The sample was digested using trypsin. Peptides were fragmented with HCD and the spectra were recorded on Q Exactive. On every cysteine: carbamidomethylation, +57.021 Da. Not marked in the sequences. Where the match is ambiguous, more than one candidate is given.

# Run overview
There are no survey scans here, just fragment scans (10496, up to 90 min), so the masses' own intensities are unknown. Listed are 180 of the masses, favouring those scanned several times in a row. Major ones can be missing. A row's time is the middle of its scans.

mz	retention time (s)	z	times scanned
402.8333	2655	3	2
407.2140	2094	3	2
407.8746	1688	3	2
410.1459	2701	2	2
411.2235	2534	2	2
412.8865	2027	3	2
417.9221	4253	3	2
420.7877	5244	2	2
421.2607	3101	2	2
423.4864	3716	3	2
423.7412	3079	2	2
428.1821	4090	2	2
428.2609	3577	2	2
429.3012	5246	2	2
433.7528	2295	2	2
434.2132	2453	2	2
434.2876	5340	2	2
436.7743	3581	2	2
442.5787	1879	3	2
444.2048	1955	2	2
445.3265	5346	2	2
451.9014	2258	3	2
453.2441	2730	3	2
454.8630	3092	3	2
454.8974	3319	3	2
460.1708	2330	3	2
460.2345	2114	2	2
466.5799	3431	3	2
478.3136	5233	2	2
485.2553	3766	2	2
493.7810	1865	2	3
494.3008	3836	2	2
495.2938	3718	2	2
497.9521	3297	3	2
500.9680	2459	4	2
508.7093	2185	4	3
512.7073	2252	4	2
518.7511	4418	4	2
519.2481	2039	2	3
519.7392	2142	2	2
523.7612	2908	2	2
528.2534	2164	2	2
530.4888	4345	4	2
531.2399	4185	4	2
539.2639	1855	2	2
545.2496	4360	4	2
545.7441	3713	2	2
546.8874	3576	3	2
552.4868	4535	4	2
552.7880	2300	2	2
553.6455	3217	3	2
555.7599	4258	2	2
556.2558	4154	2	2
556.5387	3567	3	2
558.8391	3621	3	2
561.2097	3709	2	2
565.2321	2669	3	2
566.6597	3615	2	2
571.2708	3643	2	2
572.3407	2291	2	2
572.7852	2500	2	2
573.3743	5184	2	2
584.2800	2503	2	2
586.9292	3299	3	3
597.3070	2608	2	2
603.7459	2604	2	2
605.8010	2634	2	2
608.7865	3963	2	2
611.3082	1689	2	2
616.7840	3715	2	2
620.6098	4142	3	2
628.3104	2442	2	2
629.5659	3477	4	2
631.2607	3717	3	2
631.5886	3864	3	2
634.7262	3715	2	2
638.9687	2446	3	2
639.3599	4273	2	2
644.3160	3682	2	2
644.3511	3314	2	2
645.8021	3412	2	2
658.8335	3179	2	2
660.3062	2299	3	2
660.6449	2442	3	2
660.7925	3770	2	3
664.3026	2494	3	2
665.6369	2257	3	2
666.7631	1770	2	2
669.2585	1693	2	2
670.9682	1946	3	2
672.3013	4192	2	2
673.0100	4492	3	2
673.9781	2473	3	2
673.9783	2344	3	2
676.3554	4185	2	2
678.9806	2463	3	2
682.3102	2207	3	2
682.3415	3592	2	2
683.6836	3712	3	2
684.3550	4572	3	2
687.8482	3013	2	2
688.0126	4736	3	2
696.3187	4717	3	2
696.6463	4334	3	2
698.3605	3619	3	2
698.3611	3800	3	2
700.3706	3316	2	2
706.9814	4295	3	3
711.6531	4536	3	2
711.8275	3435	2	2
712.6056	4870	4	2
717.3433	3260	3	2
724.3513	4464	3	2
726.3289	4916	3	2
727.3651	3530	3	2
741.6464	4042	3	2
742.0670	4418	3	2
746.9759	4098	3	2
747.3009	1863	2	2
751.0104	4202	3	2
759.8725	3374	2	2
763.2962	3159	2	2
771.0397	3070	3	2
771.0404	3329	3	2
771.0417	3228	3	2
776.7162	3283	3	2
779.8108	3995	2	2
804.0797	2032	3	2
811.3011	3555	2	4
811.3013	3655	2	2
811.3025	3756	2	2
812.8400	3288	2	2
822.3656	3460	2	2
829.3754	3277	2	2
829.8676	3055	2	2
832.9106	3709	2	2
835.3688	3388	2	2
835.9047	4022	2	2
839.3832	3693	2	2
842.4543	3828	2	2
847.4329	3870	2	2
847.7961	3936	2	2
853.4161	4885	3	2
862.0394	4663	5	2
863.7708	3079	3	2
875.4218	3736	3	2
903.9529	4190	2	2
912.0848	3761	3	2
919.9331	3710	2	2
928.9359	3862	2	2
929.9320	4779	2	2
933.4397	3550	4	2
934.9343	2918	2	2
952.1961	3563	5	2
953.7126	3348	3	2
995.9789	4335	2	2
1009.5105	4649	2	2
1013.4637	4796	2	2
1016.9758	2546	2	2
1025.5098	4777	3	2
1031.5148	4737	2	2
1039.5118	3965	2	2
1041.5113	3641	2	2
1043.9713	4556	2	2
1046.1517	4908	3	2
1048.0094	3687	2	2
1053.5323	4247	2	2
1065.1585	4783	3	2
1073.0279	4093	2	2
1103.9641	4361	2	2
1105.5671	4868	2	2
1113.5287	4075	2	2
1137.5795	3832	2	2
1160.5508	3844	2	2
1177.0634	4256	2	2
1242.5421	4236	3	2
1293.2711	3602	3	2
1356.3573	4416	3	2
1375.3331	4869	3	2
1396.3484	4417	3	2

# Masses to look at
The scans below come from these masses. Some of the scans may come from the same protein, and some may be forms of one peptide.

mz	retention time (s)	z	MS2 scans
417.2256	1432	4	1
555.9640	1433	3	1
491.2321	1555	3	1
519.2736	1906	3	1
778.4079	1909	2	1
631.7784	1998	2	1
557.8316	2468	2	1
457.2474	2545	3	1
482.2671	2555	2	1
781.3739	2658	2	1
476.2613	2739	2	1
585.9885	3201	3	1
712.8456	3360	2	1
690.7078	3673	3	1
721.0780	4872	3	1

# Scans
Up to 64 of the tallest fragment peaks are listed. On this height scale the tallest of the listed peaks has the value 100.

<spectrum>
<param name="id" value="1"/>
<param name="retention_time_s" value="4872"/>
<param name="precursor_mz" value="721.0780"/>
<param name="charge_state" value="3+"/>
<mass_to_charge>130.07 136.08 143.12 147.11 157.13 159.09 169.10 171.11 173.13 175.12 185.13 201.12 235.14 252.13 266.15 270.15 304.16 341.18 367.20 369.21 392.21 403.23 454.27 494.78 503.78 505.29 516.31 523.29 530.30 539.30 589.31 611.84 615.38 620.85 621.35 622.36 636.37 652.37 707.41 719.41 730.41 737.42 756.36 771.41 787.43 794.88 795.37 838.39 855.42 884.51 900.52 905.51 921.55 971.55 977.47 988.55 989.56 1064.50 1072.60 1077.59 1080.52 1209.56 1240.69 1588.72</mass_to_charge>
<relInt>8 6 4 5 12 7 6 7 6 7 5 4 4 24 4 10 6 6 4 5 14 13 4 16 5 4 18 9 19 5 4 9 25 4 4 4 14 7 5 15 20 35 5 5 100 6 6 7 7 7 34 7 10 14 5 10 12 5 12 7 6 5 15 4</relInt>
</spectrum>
Proposed sequence: ALPPATGVLTPATALGDVLVER - 0.99
Fragment annotation:
internal LG-CO 143.12
a2+ 157.13
internal PA 169.10
internal LG 171.11
y1+ 175.12
b2+ 185.13
internal PAT-H2O 252.13
internal PPA 266.15
internal PAT 270.15
y2+ 304.16
internal PATA 341.18
internal PPAT 367.20
y3+ 403.23
internal PATAL 454.27
y4+ 516.31
internal PPATGV 523.29
y12-H2O++ 611.84
y5+ 615.38
y12++ 620.85
y12++ M+1 621.35
b8+ 707.41
y6+ 730.41
y7+ 787.43
y8+ 900.52
b10+ 921.55
y9+ 971.55
y10+ 1072.60
y12+ 1240.69

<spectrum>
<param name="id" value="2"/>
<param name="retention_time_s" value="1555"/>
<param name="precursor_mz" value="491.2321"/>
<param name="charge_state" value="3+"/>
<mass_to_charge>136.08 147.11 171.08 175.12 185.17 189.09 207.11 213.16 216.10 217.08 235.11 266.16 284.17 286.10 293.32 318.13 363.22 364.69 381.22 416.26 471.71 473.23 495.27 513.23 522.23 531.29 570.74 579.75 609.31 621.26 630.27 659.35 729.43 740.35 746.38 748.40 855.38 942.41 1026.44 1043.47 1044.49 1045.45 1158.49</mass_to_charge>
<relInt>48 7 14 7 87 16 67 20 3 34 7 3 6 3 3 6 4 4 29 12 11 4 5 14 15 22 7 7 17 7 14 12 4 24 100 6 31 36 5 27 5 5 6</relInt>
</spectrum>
Proposed sequence: VITDTSDMNNPHK - 0.99
Fragment annotation:
y1+ 147.11
internal TS-H2O 171.08
a2+ 185.17
internal TS 189.09
b2+ 213.16
internal TD 217.08
y2-H2O+ 266.16
y2+ 284.17
internal TDT 318.13
y3-H2O+ 363.22
y3+ 381.22
y8++ 471.71
y4+ 495.27
y9-H2O++ 513.23
y9++ 522.23
y10-H2O++ 570.74
y10++ 579.75
y5+ 609.31
y11-H2O++ 621.26
y11++ 630.27
y6+ 740.35
y7+ 855.38
y8+ 942.41
y9-NH3+ 1026.44
y9+ 1043.47
y10+ 1158.49

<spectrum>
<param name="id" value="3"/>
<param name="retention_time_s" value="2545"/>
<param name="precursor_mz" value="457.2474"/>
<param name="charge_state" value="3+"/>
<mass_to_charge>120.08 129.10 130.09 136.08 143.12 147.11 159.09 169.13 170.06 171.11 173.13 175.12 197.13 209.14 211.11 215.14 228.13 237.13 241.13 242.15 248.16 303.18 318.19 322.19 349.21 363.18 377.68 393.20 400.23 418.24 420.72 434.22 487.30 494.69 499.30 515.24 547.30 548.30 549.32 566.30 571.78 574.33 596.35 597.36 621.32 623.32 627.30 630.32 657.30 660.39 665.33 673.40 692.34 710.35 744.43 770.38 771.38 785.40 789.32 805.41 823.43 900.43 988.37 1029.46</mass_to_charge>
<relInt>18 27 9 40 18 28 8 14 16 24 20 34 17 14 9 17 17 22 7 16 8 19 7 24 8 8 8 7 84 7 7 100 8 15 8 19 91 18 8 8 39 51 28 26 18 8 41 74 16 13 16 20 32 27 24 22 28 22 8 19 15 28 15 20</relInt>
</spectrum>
Proposed sequence: HVVETGSLIMQR - 0.99
Fragment annotation:
y1+ 175.12
a2+ 209.14
b2+ 237.13
y2+ 303.18
b3-H2O+ 318.19
y5-NH3++ 322.19
y3+ 434.22
y4+ 547.30
b5+ 566.30
b6+ 623.32
y5+ 660.39
b7-H2O+ 692.34
b7+ 710.35
b8-H2O+ 805.41
b8+ 823.43
Another precursor seems to contribute: YLHENLPVPQR, charge 3, m/z 455.91; its peaks: y3+ 400.23, y4+ 499.30, b5+ 657.30, b6+ 770.38

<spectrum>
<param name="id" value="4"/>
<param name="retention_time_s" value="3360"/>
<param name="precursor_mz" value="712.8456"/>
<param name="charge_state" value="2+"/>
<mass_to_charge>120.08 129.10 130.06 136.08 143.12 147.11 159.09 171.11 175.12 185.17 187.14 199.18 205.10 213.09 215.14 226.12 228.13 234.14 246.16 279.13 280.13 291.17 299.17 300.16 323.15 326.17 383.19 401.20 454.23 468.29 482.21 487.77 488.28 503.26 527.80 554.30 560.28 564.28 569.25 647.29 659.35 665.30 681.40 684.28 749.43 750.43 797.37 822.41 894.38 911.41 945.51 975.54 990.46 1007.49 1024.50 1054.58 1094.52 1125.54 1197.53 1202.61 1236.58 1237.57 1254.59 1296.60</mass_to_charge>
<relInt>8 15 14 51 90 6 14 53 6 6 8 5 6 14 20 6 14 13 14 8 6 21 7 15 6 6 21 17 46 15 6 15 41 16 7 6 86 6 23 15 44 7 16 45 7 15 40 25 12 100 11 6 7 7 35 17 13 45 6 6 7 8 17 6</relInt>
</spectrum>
Proposed sequence: GIETLNLDDYGSK - 0.99
Fragment annotation:
y1-H2O+ 129.10
Imm-Y 136.08
a2+ 143.12
y1+ 147.11
b2+ 171.11
internal TL-CO 187.14
internal TL 215.14
internal LN 228.13
y2+ 234.14
y3+ 291.17
b3+ 300.16
b4-H2O+ 383.19
b4+ 401.20
y4+ 454.23
y5+ 569.25
y6+ 684.28
y7+ 797.37
y8-NH3+ 894.38
y8+ 911.41
y9+ 1024.50
y10+ 1125.54
y11-H2O+ 1236.58
y11-NH3+ 1237.57
y11+ 1254.59

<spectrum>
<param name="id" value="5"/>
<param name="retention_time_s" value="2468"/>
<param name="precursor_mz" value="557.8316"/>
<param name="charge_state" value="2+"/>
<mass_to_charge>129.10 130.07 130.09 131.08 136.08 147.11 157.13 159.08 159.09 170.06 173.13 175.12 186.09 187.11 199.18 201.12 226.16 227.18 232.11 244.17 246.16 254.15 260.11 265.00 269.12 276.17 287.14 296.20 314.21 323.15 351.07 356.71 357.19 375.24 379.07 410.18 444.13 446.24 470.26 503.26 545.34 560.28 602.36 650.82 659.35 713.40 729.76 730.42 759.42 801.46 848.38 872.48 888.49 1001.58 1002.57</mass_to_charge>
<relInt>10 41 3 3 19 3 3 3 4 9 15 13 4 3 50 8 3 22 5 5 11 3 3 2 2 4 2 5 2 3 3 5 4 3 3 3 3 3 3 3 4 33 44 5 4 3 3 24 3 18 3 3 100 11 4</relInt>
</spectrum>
Proposed sequence: ILSAQGGLVTR - 0.99
Fragment annotation:
internal SA-CO 131.08
internal SA 159.08
internal LS-CO 173.13
y1+ 175.12
internal QG 186.09
a2+ 199.18
internal LS 201.12
b2+ 227.18
internal SAQ-H2O 269.12
y2+ 276.17
internal SAQ 287.14
b3-H2O+ 296.20
b3+ 314.21
y7-H2O++ 356.71
y3+ 375.24
y5+ 545.34
y6+ 602.36
y7-NH3+ 713.40
y7+ 730.42
y8+ 801.46
y9+ 888.49
y10+ 1001.58

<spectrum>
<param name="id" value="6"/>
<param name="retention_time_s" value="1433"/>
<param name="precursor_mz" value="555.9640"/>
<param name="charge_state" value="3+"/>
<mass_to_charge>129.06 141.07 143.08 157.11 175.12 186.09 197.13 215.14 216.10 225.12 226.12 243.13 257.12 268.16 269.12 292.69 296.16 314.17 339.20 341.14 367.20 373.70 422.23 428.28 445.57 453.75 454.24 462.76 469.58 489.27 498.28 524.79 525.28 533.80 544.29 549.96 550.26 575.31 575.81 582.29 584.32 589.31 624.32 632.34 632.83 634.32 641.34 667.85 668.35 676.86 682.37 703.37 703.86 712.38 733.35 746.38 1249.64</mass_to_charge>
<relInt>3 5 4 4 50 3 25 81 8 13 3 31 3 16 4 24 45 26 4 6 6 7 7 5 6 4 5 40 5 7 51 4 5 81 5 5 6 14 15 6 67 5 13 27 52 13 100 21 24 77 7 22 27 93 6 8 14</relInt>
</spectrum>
Proposed sequence: ELAANTAAPAGDRPRR - 0.99
Fragment annotation:
internal AG 129.06
internal AA 143.08
y1-H2O+ 157.11
y1+ 175.12
internal AN 186.09
a2+ 215.14
internal NT 216.10
b2-H2O+ 225.12
b2+ 243.13
internal AAN 257.12
y4++ 292.69
b3-H2O+ 296.16
b3+ 314.17
internal PAGD 341.14
b4-H2O+ 367.20
y3+ 428.28
y8-NH3++ 454.24
y8++ 462.76
y9-H2O++ 489.27
y9++ 498.28
y10-H2O++ 524.79
y10-NH3++ 525.28
y10++ 533.80
prec-H2O+++ 549.96
y11-H2O++ 575.31
y11-NH3++ 575.81
b6-H2O+ 582.29
y11++ 584.32
y12-H2O++ 632.34
y12-NH3++ 632.83
y12++ 641.34
y13-H2O++ 667.85
y13++ 676.86
y5-NH3+ 682.37
y14-H2O++ 703.37
y14-NH3++ 703.86
y14++ 712.38
b15++ 746.38

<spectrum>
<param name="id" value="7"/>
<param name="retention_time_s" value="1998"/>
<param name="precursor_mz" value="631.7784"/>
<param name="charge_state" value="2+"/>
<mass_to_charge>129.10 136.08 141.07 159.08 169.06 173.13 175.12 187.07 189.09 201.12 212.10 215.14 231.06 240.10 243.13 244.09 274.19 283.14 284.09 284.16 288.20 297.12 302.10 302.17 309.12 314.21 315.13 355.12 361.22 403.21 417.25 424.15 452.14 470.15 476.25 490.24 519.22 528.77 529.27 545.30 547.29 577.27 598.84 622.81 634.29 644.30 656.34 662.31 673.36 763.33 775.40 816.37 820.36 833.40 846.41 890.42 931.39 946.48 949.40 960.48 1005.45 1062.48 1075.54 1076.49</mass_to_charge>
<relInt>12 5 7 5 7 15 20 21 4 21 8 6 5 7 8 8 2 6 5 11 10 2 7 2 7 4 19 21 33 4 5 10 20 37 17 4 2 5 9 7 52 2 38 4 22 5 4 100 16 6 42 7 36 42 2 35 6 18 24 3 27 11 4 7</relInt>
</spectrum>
Proposed sequence: EGADDLDADSVR - 0.99
Fragment annotation:
a2+ 159.08
b2-H2O+ 169.06
y1+ 175.12
b2+ 187.07
internal DD 231.06
b3-H2O+ 240.10
internal GAD 244.09
y2+ 274.19
internal ADD 302.10
b4-H2O+ 355.12
y3+ 361.22
b5-H2O+ 470.15
y4+ 476.25
y5-H2O+ 529.27
y5+ 547.29
y6-H2O+ 644.30
y6+ 662.31
y7+ 775.40
y8+ 890.42
y9+ 1005.45
y10+ 1076.49
Another precursor seems to contribute: SLLEGEGSSGGGGR, charge 2, m/z 631.80; its peaks: b2+ 201.12, b3+ 314.21, y5+ 403.21, y6+ 490.24, y7+ 577.27, y8+ 634.29, y9+ 763.33, y10+ 820.36, y11+ 949.40, y12+ 1062.48

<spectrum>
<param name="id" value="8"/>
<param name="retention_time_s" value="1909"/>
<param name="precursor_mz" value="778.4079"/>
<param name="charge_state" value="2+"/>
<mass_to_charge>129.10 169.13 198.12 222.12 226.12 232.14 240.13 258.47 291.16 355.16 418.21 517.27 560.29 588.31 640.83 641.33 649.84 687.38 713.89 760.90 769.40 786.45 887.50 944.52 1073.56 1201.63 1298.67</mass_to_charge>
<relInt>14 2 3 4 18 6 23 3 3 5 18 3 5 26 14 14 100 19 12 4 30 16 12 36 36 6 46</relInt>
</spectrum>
Proposed sequence: EKPQEGTVVAVGEGR - 0.99
Fragment annotation:
internal PQ-CO 198.12
internal PQ 226.12
y2+ 232.14
b2-H2O+ 240.13
internal PQE 355.16
y4+ 418.21
y5+ 517.27
y6+ 588.31
y13-H2O++ 640.83
y13-NH3++ 641.33
y13++ 649.84
y7+ 687.38
y14++ 713.89
prec-H2O++ 769.40
y8+ 786.45
y9+ 887.50
y10+ 944.52
y11+ 1073.56
y12+ 1201.63
y13+ 1298.67

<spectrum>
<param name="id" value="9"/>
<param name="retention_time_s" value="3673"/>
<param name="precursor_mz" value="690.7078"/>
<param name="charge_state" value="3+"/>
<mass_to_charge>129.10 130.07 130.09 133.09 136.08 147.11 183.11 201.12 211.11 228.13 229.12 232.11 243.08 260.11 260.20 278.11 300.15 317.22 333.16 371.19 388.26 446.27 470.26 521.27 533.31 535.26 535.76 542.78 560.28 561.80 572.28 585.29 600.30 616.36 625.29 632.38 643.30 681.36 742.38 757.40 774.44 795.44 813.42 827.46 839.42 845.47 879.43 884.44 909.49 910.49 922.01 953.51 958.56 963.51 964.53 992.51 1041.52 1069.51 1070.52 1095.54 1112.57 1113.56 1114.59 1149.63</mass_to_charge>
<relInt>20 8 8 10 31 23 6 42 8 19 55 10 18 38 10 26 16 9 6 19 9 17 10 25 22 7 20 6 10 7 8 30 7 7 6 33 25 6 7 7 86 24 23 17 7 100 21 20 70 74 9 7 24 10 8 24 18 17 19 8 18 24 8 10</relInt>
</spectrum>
Proposed sequence: VEAAVKDVNDALAGTDIAAVK - 0.99
Fragment annotation:
y1-H2O+ 129.10
y1-NH3+ 130.09
y1+ 147.11
a2+ 201.12
b2-H2O+ 211.11
b2+ 229.12
b3+ 300.15
y3+ 317.22
b4+ 371.19
y4+ 388.26
b5+ 470.26
b10++ 521.27
y6+ 616.36
y8-NH3+ 757.40
y8+ 774.44
y9-H2O+ 827.46
y9+ 845.47
b20-H2O++ 953.51
y10+ 958.56
b10+ 1041.52
b11-NH3+ 1095.54
b11+ 1112.57

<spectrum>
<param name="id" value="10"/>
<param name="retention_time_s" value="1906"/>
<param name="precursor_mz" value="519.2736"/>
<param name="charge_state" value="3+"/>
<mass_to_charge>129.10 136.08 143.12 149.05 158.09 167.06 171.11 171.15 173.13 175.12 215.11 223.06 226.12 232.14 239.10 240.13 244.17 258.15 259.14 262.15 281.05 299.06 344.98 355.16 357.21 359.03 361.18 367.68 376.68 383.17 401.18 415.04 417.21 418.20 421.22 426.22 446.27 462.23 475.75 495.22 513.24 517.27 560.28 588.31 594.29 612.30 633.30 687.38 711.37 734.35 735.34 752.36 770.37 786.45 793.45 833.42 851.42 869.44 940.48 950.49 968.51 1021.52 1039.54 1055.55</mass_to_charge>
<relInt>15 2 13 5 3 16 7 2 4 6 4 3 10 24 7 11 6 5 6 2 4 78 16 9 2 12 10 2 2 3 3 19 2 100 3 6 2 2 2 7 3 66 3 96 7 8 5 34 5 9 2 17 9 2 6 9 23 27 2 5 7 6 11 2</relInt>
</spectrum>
Same neutral mass as scan 8, in a different charge state and at about the same time. Recurring here: that scan's y2+, y4+, y5+, y6+, y7+ and y8+.
Proposed sequence: EKPQEGTVVAVGEGR - 0.99
Fragment annotation:
internal VA-CO 143.12
y1-NH3+ 158.09
internal VA 171.11
y1+ 175.12
y2-NH3+ 215.11
internal PQ 226.12
y2+ 232.14
b2-H2O+ 240.13
b2+ 258.15
y5++ 259.14
internal PQE 355.16
internal GTVV 357.21
y3+ 361.18
b7-H2O++ 376.68
y4-NH3+ 401.18
y4+ 418.20
b8-H2O++ 426.22
b9-H2O++ 475.75
y5+ 517.27
y6+ 588.31
b5-H2O+ 594.29
b5+ 612.30
y7+ 687.38
b7-H2O+ 752.36
b7+ 770.37
y8+ 786.45
b8-H2O+ 851.42
b8+ 869.44
b9-H2O+ 950.49
b9+ 968.51
b10-H2O+ 1021.52
b10+ 1039.54
y11-H2O+ 1055.55

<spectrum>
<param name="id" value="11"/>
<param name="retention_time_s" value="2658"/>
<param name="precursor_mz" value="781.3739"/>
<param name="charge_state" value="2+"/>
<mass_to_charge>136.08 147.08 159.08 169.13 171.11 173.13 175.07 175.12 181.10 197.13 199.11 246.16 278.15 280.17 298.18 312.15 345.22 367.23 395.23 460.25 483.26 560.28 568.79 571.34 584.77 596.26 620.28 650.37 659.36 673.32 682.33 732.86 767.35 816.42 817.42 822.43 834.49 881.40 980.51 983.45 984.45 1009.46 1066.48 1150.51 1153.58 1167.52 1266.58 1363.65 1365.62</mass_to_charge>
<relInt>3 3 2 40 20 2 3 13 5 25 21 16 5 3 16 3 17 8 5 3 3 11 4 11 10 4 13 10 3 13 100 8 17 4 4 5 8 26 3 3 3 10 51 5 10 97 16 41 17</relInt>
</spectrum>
Proposed sequence: PTPVTGQNFCDVAR - 0.99
Fragment annotation:
internal TG 159.08
internal PV-CO 169.13
a2+ 171.11
y1+ 175.12
b2-H2O+ 181.10
internal PV 197.13
b2+ 199.11
y2+ 246.16
b3-H2O+ 278.15
internal TPV-H2O 280.17
internal TPV 298.18
y3+ 345.22
a4+ 367.23
b4+ 395.23
y4+ 460.25
internal PVTGQ 483.26
y5+ 620.28
y12-H2O++ 673.32
y12++ 682.33
y13++ 732.86
y6+ 767.35
y7+ 881.40
y8+ 1009.46
y9+ 1066.48
y10-NH3+ 1150.51
y10+ 1167.52
y11+ 1266.58
y12+ 1363.65

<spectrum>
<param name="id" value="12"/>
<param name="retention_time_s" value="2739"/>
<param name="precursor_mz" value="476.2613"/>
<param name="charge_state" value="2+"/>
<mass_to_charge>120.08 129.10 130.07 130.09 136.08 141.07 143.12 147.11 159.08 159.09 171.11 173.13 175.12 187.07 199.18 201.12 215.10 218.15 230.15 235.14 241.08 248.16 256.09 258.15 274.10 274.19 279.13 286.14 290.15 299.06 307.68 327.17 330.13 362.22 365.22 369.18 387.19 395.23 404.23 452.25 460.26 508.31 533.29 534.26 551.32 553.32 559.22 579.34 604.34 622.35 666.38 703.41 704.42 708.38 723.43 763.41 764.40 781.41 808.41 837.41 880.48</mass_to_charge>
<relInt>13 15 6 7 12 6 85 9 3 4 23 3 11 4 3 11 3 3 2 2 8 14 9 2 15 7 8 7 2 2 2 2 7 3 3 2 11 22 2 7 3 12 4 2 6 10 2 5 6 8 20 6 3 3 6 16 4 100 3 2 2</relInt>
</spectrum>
Proposed sequence: AVDSALFTK - 0.99
Fragment annotation:
Imm-F 120.08
y1-H2O+ 129.10
y1-NH3+ 130.09
internal SA-H2O 141.07
a2+ 143.12
y1+ 147.11
internal SA 159.08
b2+ 171.11
internal VD 215.10
y2-H2O+ 230.15
y2+ 248.16
internal DSA-H2O 256.09
a3+ 258.15
internal DSA 274.10
b3+ 286.14
internal DSAL 387.19
y3+ 395.23
y4+ 508.31
y6+ 666.38
y7-H2O+ 763.41
y7+ 781.41
y8+ 880.48

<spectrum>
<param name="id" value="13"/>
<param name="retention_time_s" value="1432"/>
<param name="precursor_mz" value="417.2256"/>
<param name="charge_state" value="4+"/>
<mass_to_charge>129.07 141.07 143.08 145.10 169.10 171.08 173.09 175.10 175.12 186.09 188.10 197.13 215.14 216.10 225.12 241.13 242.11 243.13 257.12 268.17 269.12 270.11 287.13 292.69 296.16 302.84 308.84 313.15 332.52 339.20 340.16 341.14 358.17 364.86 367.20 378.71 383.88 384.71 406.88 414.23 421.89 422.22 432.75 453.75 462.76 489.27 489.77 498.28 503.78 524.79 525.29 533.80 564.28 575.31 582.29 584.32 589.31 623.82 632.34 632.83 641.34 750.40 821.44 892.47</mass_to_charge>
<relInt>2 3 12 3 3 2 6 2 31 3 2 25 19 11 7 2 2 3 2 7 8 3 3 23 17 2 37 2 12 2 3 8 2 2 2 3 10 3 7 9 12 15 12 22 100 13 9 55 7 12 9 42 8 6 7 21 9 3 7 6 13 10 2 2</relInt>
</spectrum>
The same neutral mass as scan 6, in a different charge state and at about the same time. Recurring here: that scan's b2+, y1+, y4++, y8++, y9++, y10++, y11++ and y12++.
Proposed sequence: ELAANTAAPAGDRPRR - 0.99
Fragment annotation:
internal AG 129.07
internal AA 143.08
internal TA-CO 145.10
internal AP 169.10
internal TA 173.09
y1+ 175.12
internal AN 186.09
internal NT-CO 188.10
a2+ 215.14
internal NT 216.10
b2-H2O+ 225.12
b2+ 243.13
internal AAN 257.12
internal ANT-H2O 269.12
internal ANT 287.13
y4++ 292.69
b3-H2O+ 296.16
y8+++ 308.84
y9+++ 332.52
internal PAGD 341.14
internal AANT 358.17
b4-H2O+ 367.20
y6++ 378.71
y7++ 414.23
y8-H2O++ 453.75
y8++ 462.76
y9-H2O++ 489.27
y9-NH3++ 489.77
y9++ 498.28
y10-H2O++ 524.79
y10-NH3++ 525.29
y10++ 533.80
y11-H2O++ 575.31
b6-H2O+ 582.29
y11++ 584.32
y12-H2O++ 632.34
y12-NH3++ 632.83
y12++ 641.34

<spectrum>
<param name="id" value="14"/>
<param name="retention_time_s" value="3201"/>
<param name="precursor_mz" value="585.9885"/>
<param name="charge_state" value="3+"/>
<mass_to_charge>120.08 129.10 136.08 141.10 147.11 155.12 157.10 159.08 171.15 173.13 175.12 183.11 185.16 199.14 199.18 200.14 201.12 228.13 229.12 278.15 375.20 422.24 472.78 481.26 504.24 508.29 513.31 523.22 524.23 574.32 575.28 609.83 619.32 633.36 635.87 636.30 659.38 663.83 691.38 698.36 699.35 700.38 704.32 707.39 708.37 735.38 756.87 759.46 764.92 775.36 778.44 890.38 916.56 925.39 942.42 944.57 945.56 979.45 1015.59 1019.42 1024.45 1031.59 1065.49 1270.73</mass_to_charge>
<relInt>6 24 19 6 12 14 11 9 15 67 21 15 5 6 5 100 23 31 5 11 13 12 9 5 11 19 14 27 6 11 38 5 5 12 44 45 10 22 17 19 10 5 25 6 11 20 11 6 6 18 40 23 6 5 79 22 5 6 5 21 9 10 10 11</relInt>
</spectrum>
Proposed sequence: VQLGDLDAPTITAEGKK - 0.75; TVGVEPAADGKGVVVVMK - 0.10
The fragments do not clearly separate these candidates.
Fragment annotation (best match):
y1-H2O+ 129.10
y1+ 147.11
a2+ 200.14
b2+ 228.13
y9++ 472.78
y10++ 508.29
y6+ 633.36
y14++ 708.37
y15++ 764.92
y10+ 1015.59
Another precursor seems to contribute: AHADQLVEDAEAEAER, charge 3, m/z 585.27; its peaks: y1+ 175.12, y3+ 375.20, y4+ 504.24, b5+ 523.22, y5+ 575.28, y6+ 704.32, b7+ 735.38, y7+ 775.36, y8+ 890.38, b9+ 979.45

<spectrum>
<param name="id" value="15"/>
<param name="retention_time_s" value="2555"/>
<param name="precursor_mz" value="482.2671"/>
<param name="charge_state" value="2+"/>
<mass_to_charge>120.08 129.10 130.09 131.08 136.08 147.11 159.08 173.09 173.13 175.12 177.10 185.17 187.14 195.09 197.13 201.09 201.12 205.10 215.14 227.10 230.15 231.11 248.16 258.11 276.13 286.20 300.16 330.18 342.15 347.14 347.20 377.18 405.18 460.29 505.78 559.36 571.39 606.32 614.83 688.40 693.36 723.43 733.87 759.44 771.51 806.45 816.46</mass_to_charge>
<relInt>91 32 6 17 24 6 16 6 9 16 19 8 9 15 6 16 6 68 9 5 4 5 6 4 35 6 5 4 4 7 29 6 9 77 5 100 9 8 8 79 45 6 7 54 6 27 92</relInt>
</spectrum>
Proposed sequence: FGAEVITAR - 0.99
Fragment annotation:
Imm-F 120.08
internal TA 173.09
y1+ 175.12
a2+ 177.10
internal IT-CO 187.14
internal IT-H2O 197.13
internal AE 201.09
b2+ 205.10
internal IT 215.14
internal GAE 258.11
b3+ 276.13
internal AEV 300.16
y3-NH3+ 330.18
y3+ 347.20
a4+ 377.18
b4+ 405.18
y4+ 460.29
y5+ 559.36
y6+ 688.40
y7+ 759.44
y8+ 816.46

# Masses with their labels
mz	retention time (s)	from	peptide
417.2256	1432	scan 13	ELAANTAAPAGDRPRR
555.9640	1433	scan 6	ELAANTAAPAGDRPRR
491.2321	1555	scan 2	VITDTSDMNNPHK
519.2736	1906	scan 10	EKPQEGTVVAVGEGR
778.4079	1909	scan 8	EKPQEGTVVAVGEGR
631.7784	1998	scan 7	EGADDLDADSVR
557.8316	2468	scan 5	ILSAQGGLVTR
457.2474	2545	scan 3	HVVETGSLIMQR
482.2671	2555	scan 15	FGAEVITAR
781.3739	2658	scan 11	PTPVTGQNFCDVAR
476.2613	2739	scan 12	AVDSALFTK
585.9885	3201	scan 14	VQLGDLDAPTITAEGKK (uncertain)
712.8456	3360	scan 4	GIETLNLDDYGSK
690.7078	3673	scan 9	VEAAVKDVNDALAGTDIAAVK
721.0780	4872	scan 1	ALPPATGVLTPATALGDVLVER